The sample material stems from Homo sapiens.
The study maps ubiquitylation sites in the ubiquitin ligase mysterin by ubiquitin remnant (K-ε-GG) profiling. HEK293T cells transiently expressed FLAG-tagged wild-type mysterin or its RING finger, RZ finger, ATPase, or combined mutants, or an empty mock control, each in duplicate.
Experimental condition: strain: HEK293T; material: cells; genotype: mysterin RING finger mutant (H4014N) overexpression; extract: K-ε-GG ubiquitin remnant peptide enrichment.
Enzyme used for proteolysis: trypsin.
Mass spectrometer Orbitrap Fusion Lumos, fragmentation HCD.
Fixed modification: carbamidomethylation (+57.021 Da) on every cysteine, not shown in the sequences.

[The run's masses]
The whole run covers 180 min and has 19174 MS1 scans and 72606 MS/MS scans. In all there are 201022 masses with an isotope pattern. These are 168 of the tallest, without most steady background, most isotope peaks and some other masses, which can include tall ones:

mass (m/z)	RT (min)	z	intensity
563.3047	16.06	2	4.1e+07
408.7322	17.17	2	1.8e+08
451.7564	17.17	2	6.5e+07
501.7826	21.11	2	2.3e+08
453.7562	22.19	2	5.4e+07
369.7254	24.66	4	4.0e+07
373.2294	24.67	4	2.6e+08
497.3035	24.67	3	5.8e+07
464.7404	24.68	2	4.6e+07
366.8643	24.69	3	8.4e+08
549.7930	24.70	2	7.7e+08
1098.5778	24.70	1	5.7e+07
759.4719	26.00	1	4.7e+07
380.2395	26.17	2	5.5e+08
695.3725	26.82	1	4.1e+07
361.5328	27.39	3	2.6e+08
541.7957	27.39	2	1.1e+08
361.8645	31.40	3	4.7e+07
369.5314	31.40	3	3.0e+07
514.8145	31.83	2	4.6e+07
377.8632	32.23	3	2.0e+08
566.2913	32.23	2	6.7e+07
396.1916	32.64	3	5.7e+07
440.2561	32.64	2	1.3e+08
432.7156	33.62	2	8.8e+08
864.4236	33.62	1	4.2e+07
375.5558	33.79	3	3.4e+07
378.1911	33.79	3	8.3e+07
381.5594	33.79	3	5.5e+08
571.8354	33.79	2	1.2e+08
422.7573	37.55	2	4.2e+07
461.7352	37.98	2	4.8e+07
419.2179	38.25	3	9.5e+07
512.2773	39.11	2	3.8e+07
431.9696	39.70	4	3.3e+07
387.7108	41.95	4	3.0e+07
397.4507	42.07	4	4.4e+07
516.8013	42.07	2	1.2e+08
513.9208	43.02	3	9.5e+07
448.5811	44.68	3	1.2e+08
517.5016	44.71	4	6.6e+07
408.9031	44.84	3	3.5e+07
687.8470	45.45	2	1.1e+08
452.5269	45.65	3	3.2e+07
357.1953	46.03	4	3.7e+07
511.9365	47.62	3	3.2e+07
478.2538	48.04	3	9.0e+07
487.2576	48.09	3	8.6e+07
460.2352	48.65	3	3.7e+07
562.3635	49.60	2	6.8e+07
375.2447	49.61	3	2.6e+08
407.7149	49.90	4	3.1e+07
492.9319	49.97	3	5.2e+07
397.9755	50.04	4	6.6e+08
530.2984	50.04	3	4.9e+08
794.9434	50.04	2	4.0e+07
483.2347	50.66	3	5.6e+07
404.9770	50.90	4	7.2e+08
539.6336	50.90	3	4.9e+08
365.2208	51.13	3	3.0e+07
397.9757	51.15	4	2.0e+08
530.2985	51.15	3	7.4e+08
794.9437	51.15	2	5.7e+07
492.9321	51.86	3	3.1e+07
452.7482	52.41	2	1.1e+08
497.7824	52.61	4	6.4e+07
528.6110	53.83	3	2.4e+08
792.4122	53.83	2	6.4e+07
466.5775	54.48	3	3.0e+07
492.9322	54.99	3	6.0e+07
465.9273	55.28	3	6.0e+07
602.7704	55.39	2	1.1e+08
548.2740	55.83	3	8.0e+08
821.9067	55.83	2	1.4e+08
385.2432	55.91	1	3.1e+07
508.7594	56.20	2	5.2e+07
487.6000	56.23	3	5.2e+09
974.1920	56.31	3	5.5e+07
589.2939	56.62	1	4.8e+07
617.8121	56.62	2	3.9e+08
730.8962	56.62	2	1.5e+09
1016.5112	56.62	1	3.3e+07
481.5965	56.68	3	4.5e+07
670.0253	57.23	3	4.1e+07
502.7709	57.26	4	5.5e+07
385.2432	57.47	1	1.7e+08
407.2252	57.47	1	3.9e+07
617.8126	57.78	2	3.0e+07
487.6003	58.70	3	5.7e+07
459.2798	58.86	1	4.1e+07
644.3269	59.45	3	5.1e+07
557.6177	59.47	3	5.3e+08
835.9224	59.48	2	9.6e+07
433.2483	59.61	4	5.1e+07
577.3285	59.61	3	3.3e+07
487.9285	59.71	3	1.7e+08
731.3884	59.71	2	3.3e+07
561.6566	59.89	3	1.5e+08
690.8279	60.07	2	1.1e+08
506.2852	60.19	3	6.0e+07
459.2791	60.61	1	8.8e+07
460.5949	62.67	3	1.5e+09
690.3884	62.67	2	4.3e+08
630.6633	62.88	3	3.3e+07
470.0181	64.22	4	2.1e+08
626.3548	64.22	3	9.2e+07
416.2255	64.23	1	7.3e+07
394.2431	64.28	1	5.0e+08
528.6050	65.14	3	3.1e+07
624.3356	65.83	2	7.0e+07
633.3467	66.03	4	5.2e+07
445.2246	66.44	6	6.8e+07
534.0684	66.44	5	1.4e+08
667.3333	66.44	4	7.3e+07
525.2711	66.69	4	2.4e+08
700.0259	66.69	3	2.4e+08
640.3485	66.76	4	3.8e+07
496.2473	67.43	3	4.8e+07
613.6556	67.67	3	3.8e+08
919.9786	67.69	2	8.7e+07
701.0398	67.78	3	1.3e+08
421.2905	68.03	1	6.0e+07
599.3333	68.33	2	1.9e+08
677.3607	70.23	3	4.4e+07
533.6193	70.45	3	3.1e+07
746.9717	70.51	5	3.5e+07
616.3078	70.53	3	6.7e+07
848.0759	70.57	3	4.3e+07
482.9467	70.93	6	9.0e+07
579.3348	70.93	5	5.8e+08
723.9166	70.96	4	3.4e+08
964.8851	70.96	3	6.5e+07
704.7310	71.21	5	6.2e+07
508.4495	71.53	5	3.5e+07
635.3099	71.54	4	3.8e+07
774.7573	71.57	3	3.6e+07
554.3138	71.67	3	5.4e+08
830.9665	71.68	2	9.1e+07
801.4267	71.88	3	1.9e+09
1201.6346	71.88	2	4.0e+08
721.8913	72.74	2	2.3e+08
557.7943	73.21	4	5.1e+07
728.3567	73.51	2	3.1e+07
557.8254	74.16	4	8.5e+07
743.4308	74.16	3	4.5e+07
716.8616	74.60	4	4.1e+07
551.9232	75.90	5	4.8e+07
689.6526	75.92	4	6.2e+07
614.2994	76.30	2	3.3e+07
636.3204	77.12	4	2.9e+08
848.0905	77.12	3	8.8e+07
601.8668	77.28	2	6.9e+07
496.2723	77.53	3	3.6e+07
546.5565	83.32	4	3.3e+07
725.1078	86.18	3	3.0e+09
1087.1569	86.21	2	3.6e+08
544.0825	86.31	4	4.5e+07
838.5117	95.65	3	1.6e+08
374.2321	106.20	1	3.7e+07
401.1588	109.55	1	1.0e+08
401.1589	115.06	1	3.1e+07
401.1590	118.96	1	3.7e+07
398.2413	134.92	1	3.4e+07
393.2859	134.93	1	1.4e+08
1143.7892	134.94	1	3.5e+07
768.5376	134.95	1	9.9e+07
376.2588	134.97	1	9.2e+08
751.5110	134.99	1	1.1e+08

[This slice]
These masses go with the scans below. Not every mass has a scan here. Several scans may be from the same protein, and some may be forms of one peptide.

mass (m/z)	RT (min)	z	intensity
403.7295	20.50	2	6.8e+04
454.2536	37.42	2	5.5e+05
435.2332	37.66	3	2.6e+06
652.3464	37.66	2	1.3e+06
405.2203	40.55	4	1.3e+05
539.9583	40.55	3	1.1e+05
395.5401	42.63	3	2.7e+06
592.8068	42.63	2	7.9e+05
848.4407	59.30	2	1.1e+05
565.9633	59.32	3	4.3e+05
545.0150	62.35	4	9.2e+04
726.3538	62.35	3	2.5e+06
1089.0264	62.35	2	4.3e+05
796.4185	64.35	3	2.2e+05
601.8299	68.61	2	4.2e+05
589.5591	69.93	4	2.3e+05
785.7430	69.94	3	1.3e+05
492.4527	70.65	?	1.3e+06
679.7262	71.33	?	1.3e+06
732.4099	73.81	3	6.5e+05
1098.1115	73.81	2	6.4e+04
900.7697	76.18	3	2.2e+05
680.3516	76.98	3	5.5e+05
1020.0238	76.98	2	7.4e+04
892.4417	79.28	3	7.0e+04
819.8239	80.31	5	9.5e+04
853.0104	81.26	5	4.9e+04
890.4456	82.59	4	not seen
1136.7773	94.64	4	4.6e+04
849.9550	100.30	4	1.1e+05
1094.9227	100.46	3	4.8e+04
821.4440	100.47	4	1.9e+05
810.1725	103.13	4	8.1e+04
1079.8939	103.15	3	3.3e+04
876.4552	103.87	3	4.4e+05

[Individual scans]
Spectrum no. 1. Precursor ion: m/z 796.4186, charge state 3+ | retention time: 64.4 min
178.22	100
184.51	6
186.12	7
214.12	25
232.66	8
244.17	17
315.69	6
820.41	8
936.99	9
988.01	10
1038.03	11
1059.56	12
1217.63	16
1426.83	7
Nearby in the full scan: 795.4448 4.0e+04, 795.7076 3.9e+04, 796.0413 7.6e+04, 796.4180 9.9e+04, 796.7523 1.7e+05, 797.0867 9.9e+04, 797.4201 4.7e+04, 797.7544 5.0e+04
Fragment matches: 186.12 [a2], 214.12 [b2], 244.17 [y2], 936.99 [y18 2+], 1038.03 [y20 2+], 1059.56 [y11], 1217.63 [y13]
ID: VNVTTLQDGK[+114.0429]GTGSADSIATLPK (90%)
From: DNA excision repair protein ERCC-6-like (ERCC6L, Q2NKX8)

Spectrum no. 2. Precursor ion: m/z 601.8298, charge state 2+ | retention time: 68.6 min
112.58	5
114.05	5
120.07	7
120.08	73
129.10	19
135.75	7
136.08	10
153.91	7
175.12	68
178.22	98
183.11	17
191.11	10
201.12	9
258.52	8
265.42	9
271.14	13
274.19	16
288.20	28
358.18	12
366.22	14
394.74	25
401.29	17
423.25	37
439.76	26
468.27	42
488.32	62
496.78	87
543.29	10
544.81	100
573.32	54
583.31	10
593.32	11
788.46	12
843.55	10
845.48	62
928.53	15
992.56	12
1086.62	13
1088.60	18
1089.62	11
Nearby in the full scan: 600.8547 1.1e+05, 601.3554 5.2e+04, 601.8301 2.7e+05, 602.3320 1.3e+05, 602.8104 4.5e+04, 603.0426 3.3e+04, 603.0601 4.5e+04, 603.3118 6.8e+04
Fragment matches: 120.08 [immonium F], 175.12 [y1], 183.11 [a2], 201.12 [int SL], 288.20 [y2], 358.18 [b3], 401.29 [y3], 423.25 [y6 2+], 488.32 [y4], 496.78 [y7 2+], 593.32 [prec-NH3 2+], 845.48 [y6]
ID: [-17.0265]-QVFK[+114.0429]DSLIR (99%)
From: DNA excision repair protein ERCC-6-like (ERCC6L, Q2NKX8)

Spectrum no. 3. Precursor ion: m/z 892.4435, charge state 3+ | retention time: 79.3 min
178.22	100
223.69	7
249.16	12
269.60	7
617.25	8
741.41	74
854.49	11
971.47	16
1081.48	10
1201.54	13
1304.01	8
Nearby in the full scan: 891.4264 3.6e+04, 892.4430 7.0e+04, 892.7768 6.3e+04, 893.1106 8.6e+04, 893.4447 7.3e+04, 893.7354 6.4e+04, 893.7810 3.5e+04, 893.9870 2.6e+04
Fragment matches: 249.16 [a2], 741.41 [y7], 854.49 [y8], 971.47 [y17 2+]
ID: YLEGSIAPEDK[+114.0429]GSCSLLPGPPFAR (60%) / other (40%)
From: Peroxisomal ATPase PEX6 (PEX6, Q13608), if the peptide is right

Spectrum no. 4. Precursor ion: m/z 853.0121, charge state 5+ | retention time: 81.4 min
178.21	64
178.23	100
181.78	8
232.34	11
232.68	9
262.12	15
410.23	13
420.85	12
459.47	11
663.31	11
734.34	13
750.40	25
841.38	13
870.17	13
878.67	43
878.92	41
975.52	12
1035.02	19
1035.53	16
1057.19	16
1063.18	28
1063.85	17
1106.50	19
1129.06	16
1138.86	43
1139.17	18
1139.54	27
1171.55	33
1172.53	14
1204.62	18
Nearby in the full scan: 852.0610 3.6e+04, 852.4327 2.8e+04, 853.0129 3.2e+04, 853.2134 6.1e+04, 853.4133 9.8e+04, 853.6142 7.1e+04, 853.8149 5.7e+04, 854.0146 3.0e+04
Fragment matches: 262.12 [b2], 663.31 [y5], 734.34 [y6], 750.40 [b5], 1035.02 [y19 2+], 1106.50 [y30 3+], 1129.06 [y21 2+], 1138.86 [y31 3+]
ID: FNVK[+114.0429]FPPMDNDSTFLHSTPERPGILSPATSEAVCQEK (60%) / other (40%)
From: TRAF family member-associated NF-kappa-B activator (TANK, Q92844), if the peptide is right

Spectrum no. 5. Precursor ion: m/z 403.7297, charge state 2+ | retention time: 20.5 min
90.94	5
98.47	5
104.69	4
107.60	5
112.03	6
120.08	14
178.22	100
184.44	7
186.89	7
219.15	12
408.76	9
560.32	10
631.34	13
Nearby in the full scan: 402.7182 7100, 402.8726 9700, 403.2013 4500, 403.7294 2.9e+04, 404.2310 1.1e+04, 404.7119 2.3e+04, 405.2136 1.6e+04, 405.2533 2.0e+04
Fragment matches: 120.08 [immonium F], 219.15 [a2], 560.32 [y5]
ID: FVAERGK (60%) / other (40%)
From: Disks large homolog 2 (DLG2, Q15700), if the peptide is right

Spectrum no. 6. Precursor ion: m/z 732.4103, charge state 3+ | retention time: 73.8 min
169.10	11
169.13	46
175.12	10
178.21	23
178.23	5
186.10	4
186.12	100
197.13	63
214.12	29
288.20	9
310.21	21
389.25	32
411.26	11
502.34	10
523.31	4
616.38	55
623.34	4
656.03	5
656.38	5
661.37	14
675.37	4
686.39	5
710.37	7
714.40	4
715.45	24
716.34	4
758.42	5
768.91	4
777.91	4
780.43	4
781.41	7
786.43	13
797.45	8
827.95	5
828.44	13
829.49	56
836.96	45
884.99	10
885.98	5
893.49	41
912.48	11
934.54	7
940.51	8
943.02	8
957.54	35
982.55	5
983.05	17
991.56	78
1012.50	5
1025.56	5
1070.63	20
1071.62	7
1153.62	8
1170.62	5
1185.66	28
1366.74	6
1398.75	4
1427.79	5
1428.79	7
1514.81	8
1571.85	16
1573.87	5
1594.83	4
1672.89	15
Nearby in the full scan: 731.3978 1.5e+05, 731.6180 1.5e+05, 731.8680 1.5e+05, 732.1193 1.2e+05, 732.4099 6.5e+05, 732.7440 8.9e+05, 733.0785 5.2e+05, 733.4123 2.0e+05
Fragment matches: 169.13 [int VP-CO], 175.12 [y1], 186.12 [a2], 197.13 [int VP], 214.12 [b2], 288.20 [y2], 310.21 [int PVI], 389.25 [y3], 411.26 [int PVIT], 502.34 [y4], 616.38 [y5], 661.37 [y17 3+], 714.40 [y11 2+], 715.45 [y6], 777.91 [y13-NH3 2+], 781.41 [b14-H2O 2+], 786.43 [y13 2+], 827.95 [y14-H2O 2+], 828.44 [y14-NH3 2+], 829.49 [y7], 836.96 [y14 2+], 884.99 [y15-NH3 2+], 893.49 [y15 2+], 940.51 [y8-NH3], 943.02 [y16 2+], 957.54 [y8], 982.55 [y17-H2O 2+], 983.05 [y17-NH3 2+], 991.56 [y17 2+], 1070.63 [y9], 1185.66 [y10], 1366.74 [b12], 1427.79 [y11], 1428.79 [y11 13C], 1514.81 [y12], 1571.85 [y13], 1672.89 [y14]
ID: NVPVITGSK[+114.0429]DLQNVNITLR (99%)
From: Prohibitin 1 (PHB1, P35232)

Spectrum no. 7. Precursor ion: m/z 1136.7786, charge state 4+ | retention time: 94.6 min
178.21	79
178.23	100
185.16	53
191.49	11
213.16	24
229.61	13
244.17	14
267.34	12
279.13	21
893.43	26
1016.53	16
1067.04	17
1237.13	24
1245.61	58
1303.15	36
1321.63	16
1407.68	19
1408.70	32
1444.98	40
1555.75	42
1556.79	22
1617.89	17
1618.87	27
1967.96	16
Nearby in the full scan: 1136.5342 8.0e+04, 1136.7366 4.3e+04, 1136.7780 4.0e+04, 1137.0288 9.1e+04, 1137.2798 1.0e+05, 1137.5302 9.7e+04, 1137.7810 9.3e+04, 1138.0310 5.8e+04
Fragment matches: 185.16 [a2], 213.16 [b2], 244.17 [y2], 893.43 [y8], 1245.61 [y21 2+], 1408.70 [y12], 1555.75 [y13]
ID: IVSDGEDEDDSFKDTSSINPFNTSLFQFSSVK[+114.0429]QFDASTPK (60%) / other (40%)
From: DNA excision repair protein ERCC-6-like (ERCC6L, Q2NKX8), if the peptide is right

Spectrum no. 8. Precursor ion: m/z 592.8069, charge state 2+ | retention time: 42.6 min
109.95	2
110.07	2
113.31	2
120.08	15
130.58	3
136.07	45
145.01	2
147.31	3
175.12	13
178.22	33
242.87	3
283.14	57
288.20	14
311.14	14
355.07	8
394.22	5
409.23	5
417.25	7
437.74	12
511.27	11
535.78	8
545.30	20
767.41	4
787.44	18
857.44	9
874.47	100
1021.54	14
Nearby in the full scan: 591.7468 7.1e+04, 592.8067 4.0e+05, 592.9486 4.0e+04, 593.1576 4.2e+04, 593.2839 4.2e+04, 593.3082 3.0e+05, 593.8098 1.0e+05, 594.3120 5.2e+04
Fragment matches: 120.08 [immonium F], 136.07 [immonium Y], 175.12 [y1], 283.14 [a2], 288.20 [y2], 311.14 [b2], 394.22 [y5 2+], 417.25 [y3], 437.74 [y6 2+], 511.27 [y7 2+], 545.30 [y4], 787.44 [y5], 857.44 [y6-NH3], 874.47 [y6], 1021.54 [y7]
ID: YFSK[+114.0429]QELR (99%)
From: DNA excision repair protein ERCC-6-like (ERCC6L, Q2NKX8)

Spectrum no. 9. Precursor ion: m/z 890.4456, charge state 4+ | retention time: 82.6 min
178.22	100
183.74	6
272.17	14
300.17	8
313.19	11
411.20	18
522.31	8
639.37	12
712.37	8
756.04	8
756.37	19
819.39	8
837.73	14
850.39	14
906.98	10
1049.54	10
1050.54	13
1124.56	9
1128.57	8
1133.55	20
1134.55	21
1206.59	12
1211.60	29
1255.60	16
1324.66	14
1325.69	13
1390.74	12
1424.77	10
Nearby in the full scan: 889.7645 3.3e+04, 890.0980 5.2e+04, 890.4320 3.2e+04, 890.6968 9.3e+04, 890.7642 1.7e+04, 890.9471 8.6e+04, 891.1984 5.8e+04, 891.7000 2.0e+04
Fragment matches: 272.17 [y2], 411.20 [b4], 522.31 [y4], 712.37 [y13 2+], 756.04 [y21 3+], 756.37 [y21 3+ 13C], 1049.54 [b8], 1050.54 [y9-NH3], 1124.56 [y10], 1133.55 [y21 2+], 1211.60 [y11], 1255.60 [y23 2+], 1324.66 [y12], 1390.74 [b11]
ID: GPQQPIWK[+114.0429]PFPNQDSDSVVLSGTDSELHIPR (90%)
From: TRAF family member-associated NF-kappa-B activator (TANK, Q92844)

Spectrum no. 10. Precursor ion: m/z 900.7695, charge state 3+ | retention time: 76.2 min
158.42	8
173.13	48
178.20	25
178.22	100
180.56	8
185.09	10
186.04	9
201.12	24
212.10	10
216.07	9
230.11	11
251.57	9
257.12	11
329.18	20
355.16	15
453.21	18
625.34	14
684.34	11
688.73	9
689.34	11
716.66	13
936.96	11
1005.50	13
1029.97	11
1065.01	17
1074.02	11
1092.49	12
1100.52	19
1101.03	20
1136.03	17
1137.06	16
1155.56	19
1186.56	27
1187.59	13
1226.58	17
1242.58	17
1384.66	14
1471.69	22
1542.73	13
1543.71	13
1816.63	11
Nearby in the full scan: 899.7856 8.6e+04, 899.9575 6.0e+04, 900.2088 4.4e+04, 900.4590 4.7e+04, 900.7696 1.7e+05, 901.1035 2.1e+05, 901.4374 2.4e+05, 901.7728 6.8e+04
Fragment matches: -
ID: not identified

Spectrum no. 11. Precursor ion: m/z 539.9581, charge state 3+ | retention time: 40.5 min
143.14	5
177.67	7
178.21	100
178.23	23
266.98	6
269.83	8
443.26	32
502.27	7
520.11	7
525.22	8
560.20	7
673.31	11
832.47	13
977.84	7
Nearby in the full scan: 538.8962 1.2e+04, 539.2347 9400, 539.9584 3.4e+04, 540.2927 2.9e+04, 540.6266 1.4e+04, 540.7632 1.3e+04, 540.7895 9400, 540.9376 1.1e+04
Fragment matches: 443.26 [y4], 673.31 [b6], 832.47 [y6]
ID: TDKQEALFK[+114.0429]PQAK (90%)
From: TRAF family member-associated NF-kappa-B activator (TANK, Q92844)

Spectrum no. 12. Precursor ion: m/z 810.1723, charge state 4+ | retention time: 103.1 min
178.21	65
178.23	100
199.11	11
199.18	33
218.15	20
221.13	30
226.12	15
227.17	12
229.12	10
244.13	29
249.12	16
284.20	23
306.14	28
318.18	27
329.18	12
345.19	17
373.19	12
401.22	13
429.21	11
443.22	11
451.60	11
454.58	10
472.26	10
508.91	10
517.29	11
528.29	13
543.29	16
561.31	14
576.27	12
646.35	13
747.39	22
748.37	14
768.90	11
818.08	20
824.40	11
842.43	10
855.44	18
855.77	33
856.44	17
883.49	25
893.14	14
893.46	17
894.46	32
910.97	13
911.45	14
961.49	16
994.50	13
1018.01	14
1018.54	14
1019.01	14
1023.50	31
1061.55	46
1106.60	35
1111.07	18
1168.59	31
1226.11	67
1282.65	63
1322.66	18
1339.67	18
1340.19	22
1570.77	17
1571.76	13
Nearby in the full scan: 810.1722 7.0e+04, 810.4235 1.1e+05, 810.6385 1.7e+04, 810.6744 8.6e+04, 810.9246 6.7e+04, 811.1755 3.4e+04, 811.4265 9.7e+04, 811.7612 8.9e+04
Fragment matches: 199.18 [int LI-CO], 218.15 [y2], 221.13 [int TF-CO], 226.12 [b3-H2O], 227.17 [int LI], 229.12 [int LD], 244.13 [b3], 249.12 [int TF], 284.20 [int GLI], 306.14 [int TFG], 318.18 [int FGL], 329.18 [y3-H2O], 373.19 [b4-H2O], 429.21 [int GK[+114.0429]E], 517.29 [y5], 543.29 [b6-H2O], 561.31 [b6], 576.27 [int FGK[+114.0429]E], 646.35 [y6], 747.39 [y7], 768.90 [b15-H2O 2+], 842.43 [y14 2+], 855.44 [y22 3+], 893.14 [y23 3+], 894.46 [y8], 910.97 [y15 2+], 961.49 [y16 2+], 1018.01 [y17 2+], 1023.50 [y9], 1061.55 [y18 2+], 1111.07 [y19 2+], 1168.59 [y20 2+], 1226.11 [y21 2+], 1282.65 [y22 2+], 1322.66 [y11], 1570.77 [y13]
ID: AATFGLILDDVSLTHLTFGK[+114.0429]EFTEAVEAK (99%)
From: Prohibitin 1 (PHB1, P35232)

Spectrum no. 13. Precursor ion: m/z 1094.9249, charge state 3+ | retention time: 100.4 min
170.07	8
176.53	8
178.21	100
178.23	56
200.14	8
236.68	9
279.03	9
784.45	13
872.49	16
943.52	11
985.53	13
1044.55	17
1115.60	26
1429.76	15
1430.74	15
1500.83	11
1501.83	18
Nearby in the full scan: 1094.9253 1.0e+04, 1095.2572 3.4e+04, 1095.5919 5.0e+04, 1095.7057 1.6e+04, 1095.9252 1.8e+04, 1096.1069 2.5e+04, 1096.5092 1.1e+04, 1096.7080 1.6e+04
Fragment matches: 200.14 [b2], 784.45 [b8], 872.49 [y8], 943.52 [y9], 1044.55 [y10], 1115.60 [y11], 1429.76 [y14]
ID: KAAIISAEGDSK[+114.0429]AAELIANSLATAGDGLIELR (90%)
From: Prohibitin 1 (PHB1, P35232)

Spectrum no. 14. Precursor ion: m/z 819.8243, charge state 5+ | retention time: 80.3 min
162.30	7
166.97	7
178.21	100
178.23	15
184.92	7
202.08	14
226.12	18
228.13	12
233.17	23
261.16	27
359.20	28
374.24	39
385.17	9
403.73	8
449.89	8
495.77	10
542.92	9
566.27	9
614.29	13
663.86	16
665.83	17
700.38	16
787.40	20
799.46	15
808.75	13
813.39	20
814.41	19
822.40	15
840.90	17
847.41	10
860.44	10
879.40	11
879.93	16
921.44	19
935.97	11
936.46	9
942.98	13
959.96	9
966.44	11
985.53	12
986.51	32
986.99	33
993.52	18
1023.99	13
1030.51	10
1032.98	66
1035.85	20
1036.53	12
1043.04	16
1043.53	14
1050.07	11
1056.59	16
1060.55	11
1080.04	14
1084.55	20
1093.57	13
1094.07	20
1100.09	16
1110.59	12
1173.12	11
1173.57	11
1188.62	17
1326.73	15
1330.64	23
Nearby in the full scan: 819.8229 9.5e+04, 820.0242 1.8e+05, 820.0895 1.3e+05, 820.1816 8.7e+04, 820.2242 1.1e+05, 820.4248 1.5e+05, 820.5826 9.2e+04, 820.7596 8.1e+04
Fragment matches: 228.13 [b2], 403.73 [b7 2+], 495.77 [b9 2+], 700.38 [y6], 799.46 [y7], 1036.53 [y18-H2O 2+], 1056.59 [y10]
ID: LNKPQPQPSPLLSTHHTQEEDISSK[+114.0429]MASVVIDDLPK as its M+1 isotope (45%) / LNK[+114.0429]PQPQPSPLLSTHHTQEEDISSKMASVVIDDLPK as its M+1 isotope (10%) / other (45%)
These differ only in where the modification sits.
From: DNA excision repair protein ERCC-6-like (ERCC6L, Q2NKX8), if the peptide is right

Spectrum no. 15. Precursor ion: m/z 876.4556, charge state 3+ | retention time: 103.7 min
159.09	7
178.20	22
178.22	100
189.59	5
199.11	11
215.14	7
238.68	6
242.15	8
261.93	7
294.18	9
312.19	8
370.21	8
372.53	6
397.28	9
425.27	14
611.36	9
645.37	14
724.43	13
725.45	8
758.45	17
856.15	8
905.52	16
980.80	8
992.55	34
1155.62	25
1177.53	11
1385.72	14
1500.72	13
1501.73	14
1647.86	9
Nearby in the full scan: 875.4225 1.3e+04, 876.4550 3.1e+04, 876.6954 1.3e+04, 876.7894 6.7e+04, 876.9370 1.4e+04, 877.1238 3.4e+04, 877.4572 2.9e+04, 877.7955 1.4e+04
Fragment matches: 159.09 [immonium W], 1155.62 [b9], 1385.72 [y10]
ID: VLCLWRRNGSETQLNK[+114.0429]FYTK (40%) / VLCLWRRNGSETQLNKFYTK[+114.0429] (20%) / other (40%)
These differ only in where the modification sits.
From: MAP kinase-activating death domain protein (MADD, Q8WXG6), if the peptide is right

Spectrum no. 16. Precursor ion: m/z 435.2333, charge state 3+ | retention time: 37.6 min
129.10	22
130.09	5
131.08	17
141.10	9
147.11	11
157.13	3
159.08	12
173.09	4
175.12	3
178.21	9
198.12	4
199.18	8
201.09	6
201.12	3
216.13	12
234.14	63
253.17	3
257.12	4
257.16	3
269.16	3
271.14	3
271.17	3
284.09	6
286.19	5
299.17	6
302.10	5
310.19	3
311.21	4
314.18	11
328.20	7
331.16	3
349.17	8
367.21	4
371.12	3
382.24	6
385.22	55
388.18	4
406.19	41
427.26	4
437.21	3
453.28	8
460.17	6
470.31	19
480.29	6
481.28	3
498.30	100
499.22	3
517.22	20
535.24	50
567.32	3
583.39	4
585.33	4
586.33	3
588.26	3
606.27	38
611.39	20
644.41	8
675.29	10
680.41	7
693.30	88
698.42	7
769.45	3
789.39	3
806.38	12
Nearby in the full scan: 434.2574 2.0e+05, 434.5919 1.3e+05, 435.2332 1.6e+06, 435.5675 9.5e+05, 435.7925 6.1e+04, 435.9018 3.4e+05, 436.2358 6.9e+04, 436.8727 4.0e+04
Fragment matches: 129.10 [y1-H2O], 130.09 [y1-NH3], 131.08 [int SA-CO], 147.11 [y1], 159.08 [int SA], 173.09 [int AE-CO], 201.09 [int AE], 201.12 [int IS], 216.13 [y2-H2O], 234.14 [y2], 284.09 [int EGD-H2O], 286.19 [a2], 302.10 [int EGD], 314.18 [b2], 331.16 [y3-H2O], 349.17 [y3], 367.21 [b3-H2O], 385.22 [b3], 388.18 [y4-H2O], 406.19 [y4], 470.31 [a4], 480.29 [b4-H2O], 498.30 [b4], 517.22 [y5-H2O], 535.24 [y5], 583.39 [a5], 588.26 [y6-H2O], 606.27 [y6], 611.39 [b5], 675.29 [y7-H2O], 680.41 [b6-H2O], 693.30 [y7], 698.42 [b6], 769.45 [b7], 806.38 [y8]
ID: K[+114.0429]AAIISAEGDSK (99%)
From: Prohibitin 1 (PHB1, P35232)

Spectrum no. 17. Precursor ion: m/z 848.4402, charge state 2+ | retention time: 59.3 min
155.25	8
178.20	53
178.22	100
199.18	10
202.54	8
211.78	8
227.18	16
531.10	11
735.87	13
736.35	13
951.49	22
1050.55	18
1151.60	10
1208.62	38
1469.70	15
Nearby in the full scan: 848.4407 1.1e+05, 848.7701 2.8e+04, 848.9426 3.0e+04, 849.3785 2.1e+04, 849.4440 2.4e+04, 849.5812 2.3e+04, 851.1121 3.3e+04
Fragment matches: 199.18 [a2], 227.18 [b2], 951.49 [y6], 1050.55 [y7], 1151.60 [y8], 1208.62 [y9], 1469.70 [y11]
ID: LITCGTVEEK[+114.0429]IYR (90%)
From: DNA excision repair protein ERCC-6-like (ERCC6L, Q2NKX8)

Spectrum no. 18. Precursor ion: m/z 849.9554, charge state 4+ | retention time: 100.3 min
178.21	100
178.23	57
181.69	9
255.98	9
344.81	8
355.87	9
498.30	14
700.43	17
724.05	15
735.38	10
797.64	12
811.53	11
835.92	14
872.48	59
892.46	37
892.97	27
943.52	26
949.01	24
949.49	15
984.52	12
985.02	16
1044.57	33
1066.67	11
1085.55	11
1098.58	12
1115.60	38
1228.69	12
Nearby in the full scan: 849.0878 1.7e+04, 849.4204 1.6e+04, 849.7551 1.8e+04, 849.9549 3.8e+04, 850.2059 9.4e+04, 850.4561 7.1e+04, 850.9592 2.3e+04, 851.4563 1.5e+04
Fragment matches: 498.30 [b4], 700.43 [y6], 835.92 [b15 2+], 872.48 [y8], 892.46 [b16 2+], 943.52 [y9], 949.01 [b17 2+], 984.52 [b18 2+], 985.02 [b18 2+ 13C], 1044.57 [y10], 1098.58 [y11-NH3], 1115.60 [y11], 1228.69 [y12]
ID: K[+114.0429]AAIISAEGDSK[+114.0429]AAELIANSLATAGDGLIELR (25%) / other (75%)
From: Prohibitin 1 (PHB1, P35232), if the peptide is right

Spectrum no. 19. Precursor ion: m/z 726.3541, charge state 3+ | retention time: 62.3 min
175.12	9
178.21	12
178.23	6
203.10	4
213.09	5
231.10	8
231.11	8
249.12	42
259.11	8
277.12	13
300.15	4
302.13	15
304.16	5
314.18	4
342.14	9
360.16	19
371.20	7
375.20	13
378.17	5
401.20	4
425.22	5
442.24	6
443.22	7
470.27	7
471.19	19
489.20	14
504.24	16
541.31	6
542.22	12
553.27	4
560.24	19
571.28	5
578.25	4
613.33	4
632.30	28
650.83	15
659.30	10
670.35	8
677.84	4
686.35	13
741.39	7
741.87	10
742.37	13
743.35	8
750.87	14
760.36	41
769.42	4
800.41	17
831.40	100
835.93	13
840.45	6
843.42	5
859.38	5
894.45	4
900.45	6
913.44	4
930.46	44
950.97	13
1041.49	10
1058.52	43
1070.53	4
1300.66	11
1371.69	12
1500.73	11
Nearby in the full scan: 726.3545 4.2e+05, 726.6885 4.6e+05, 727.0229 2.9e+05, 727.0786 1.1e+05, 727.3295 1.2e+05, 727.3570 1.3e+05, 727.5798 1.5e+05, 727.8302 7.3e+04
Fragment matches: 175.12 [y1], 203.10 [int TE-CO], 213.09 [int TE-H2O], 231.10 [int TE], 249.12 [a2], 259.11 [b2-H2O], 277.12 [b2], 300.15 [int EAV], 302.13 [int TEA], 304.16 [y2], 314.18 [int AK[+114.0429]], 360.16 [b3-H2O], 371.20 [int K[+114.0429]Q], 375.20 [y3], 378.17 [b3], 401.20 [int TEAV], 425.22 [int EAK[+114.0429]-H2O], 442.24 [int AK[+114.0429]Q], 443.22 [int EAK[+114.0429]], 470.27 [int K[+114.0429]QV], 489.20 [b4-H2O], 504.24 [y4], 541.31 [int AK[+114.0429]QV], 560.24 [b5-H2O], 571.28 [int EAK[+114.0429]Q], 578.25 [b5], 632.30 [y5], 650.83 [y10 2+], 659.30 [b6-H2O], 677.84 [y11-NH3 2+], 686.35 [y11 2+], 741.87 [y12-H2O 2+], 742.37 [y12-H2O 2+ 13C], 750.87 [y12 2+], 760.36 [y6], 800.41 [y13 2+], 831.40 [y7], 835.93 [y14 2+], 859.38 [b8-H2O], 900.45 [y15 2+], 913.44 [y8-NH3], 930.46 [y8], 950.97 [y16 2+], 1041.49 [y9-NH3], 1058.52 [y9], 1300.66 [y10], 1371.69 [y11], 1500.73 [y12]
ID: EFTEAVEAK[+114.0429]QVAQQEAER (99%)
From: Prohibitin 1 (PHB1, P35232)

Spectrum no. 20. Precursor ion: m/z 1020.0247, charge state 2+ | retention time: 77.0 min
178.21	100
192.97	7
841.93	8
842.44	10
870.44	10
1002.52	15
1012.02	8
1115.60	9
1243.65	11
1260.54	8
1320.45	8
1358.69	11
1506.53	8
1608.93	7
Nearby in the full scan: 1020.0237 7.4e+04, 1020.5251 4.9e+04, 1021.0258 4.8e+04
Fragment matches: 841.93 [y13 2+], 842.44 [y13 2+ 13C], 870.44 [y14 2+], 1002.52 [y7], 1115.60 [y8], 1243.65 [y9], 1358.69 [y10]
ID: ADIGPNLDQLK[+114.0429]DDEILR (90%)
From: DNA excision repair protein ERCC-6-like (ERCC6L, Q2NKX8)

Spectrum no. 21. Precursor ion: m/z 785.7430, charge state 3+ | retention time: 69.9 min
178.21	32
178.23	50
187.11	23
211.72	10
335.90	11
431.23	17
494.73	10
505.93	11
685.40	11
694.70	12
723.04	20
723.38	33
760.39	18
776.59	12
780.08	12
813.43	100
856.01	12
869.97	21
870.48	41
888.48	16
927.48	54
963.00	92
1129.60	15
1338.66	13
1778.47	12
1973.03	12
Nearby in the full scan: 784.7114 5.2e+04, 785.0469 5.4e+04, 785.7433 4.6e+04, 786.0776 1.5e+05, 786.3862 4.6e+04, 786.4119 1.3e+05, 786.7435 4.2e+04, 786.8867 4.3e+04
Fragment matches: 431.23 [b3], 760.39 [y6], 780.08 [prec-NH3 3+], 813.43 [y14 2+], 869.97 [y15 2+], 870.48 [y7-H2O], 888.48 [y7], 927.48 [y16 2+], 963.00 [y17 2+], 1129.60 [y9]
ID: STK[+114.0429]ADIGPNLDQLKDDEILR (90%)
From: DNA excision repair protein ERCC-6-like (ERCC6L, Q2NKX8)

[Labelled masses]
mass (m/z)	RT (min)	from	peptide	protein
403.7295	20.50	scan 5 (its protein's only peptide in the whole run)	FVAERGK (uncertain)	DLG2, if the peptide is right (rests on one peptide)
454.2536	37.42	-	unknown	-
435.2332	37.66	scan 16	K[+114.0429]AAIISAEGDSK	PHB1
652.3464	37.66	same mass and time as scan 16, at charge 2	K[+114.0429]AAIISAEGDSK	PHB1
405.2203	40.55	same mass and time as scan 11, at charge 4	TDKQEALFK[+114.0429]PQAK	TANK
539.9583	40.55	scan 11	TDKQEALFK[+114.0429]PQAK	TANK
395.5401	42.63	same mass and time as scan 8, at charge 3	YFSK[+114.0429]QELR	ERCC6L
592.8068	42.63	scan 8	YFSK[+114.0429]QELR	ERCC6L
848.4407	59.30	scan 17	LITCGTVEEK[+114.0429]IYR	ERCC6L
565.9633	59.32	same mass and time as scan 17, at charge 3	LITCGTVEEK[+114.0429]IYR	ERCC6L
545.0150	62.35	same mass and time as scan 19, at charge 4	EFTEAVEAK[+114.0429]QVAQQEAER	PHB1
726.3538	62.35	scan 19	EFTEAVEAK[+114.0429]QVAQQEAER	PHB1
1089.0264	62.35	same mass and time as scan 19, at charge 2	EFTEAVEAK[+114.0429]QVAQQEAER	PHB1
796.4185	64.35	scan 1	VNVTTLQDGK[+114.0429]GTGSADSIATLPK	ERCC6L
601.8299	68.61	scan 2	[-17.0265]-QVFK[+114.0429]DSLIR	ERCC6L
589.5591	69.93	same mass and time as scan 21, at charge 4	STK[+114.0429]ADIGPNLDQLKDDEILR	ERCC6L
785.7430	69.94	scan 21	STK[+114.0429]ADIGPNLDQLKDDEILR	ERCC6L
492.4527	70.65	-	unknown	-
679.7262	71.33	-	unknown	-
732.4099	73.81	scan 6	NVPVITGSK[+114.0429]DLQNVNITLR	PHB1
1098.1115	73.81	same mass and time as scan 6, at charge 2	NVPVITGSK[+114.0429]DLQNVNITLR	PHB1
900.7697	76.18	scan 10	unknown	-
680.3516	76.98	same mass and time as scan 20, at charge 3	ADIGPNLDQLK[+114.0429]DDEILR	ERCC6L
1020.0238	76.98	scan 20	ADIGPNLDQLK[+114.0429]DDEILR	ERCC6L
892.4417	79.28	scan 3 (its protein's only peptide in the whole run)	YLEGSIAPEDK[+114.0429]GSCSLLPGPPFAR (uncertain)	PEX6, if the peptide is right (rests on one peptide)
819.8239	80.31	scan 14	LNKPQPQPSPLLSTHHTQEEDISSK[+114.0429]MASVVIDDLPK as its M+1 isotope (only a guess)	ERCC6L, if the peptide is right
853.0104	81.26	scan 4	FNVK[+114.0429]FPPMDNDSTFLHSTPERPGILSPATSEAVCQEK (uncertain)	TANK, if the peptide is right
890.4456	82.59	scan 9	GPQQPIWK[+114.0429]PFPNQDSDSVVLSGTDSELHIPR	TANK
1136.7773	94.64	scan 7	IVSDGEDEDDSFKDTSSINPFNTSLFQFSSVK[+114.0429]QFDASTPK (uncertain)	ERCC6L, if the peptide is right
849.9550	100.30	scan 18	K[+114.0429]AAIISAEGDSK[+114.0429]AAELIANSLATAGDGLIELR (only a guess)	PHB1, if the peptide is right
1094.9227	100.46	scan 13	KAAIISAEGDSK[+114.0429]AAELIANSLATAGDGLIELR	PHB1
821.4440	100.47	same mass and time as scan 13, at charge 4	KAAIISAEGDSK[+114.0429]AAELIANSLATAGDGLIELR	PHB1
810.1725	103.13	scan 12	AATFGLILDDVSLTHLTFGK[+114.0429]EFTEAVEAK	PHB1
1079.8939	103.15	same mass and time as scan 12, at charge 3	AATFGLILDDVSLTHLTFGK[+114.0429]EFTEAVEAK	PHB1
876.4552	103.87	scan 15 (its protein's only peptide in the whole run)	VLCLWRRNGSETQLNK[+114.0429]FYTK (only a guess)	MADD, if the peptide is right (rests on one peptide)

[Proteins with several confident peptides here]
- Scans 1, 2, 8, 17, 20 and 21: 6 peptides of DNA excision repair protein ERCC-6-like (ERCC6L, Q2NKX8). These scans cover residues 584-596, 598-606, 618-625, 794-816 and 872-891 of its 1250 residues. Scans 7 and 14 may belong here too.
- Scans 6, 12, 13, 16 and 19: 5 peptides of Prohibitin 1 (PHB1, P35232). These scans cover residues 75-93, 158-195 and 208-239 of its 272 residues. Scan 18 may belong here too.
- Scans 9 and 11: 2 peptides of TRAF family member-associated NF-kappa-B activator (TANK, Q92844). These scans cover residues 187-199 and 364-394 of its 425 residues. Scan 4 may belong here too.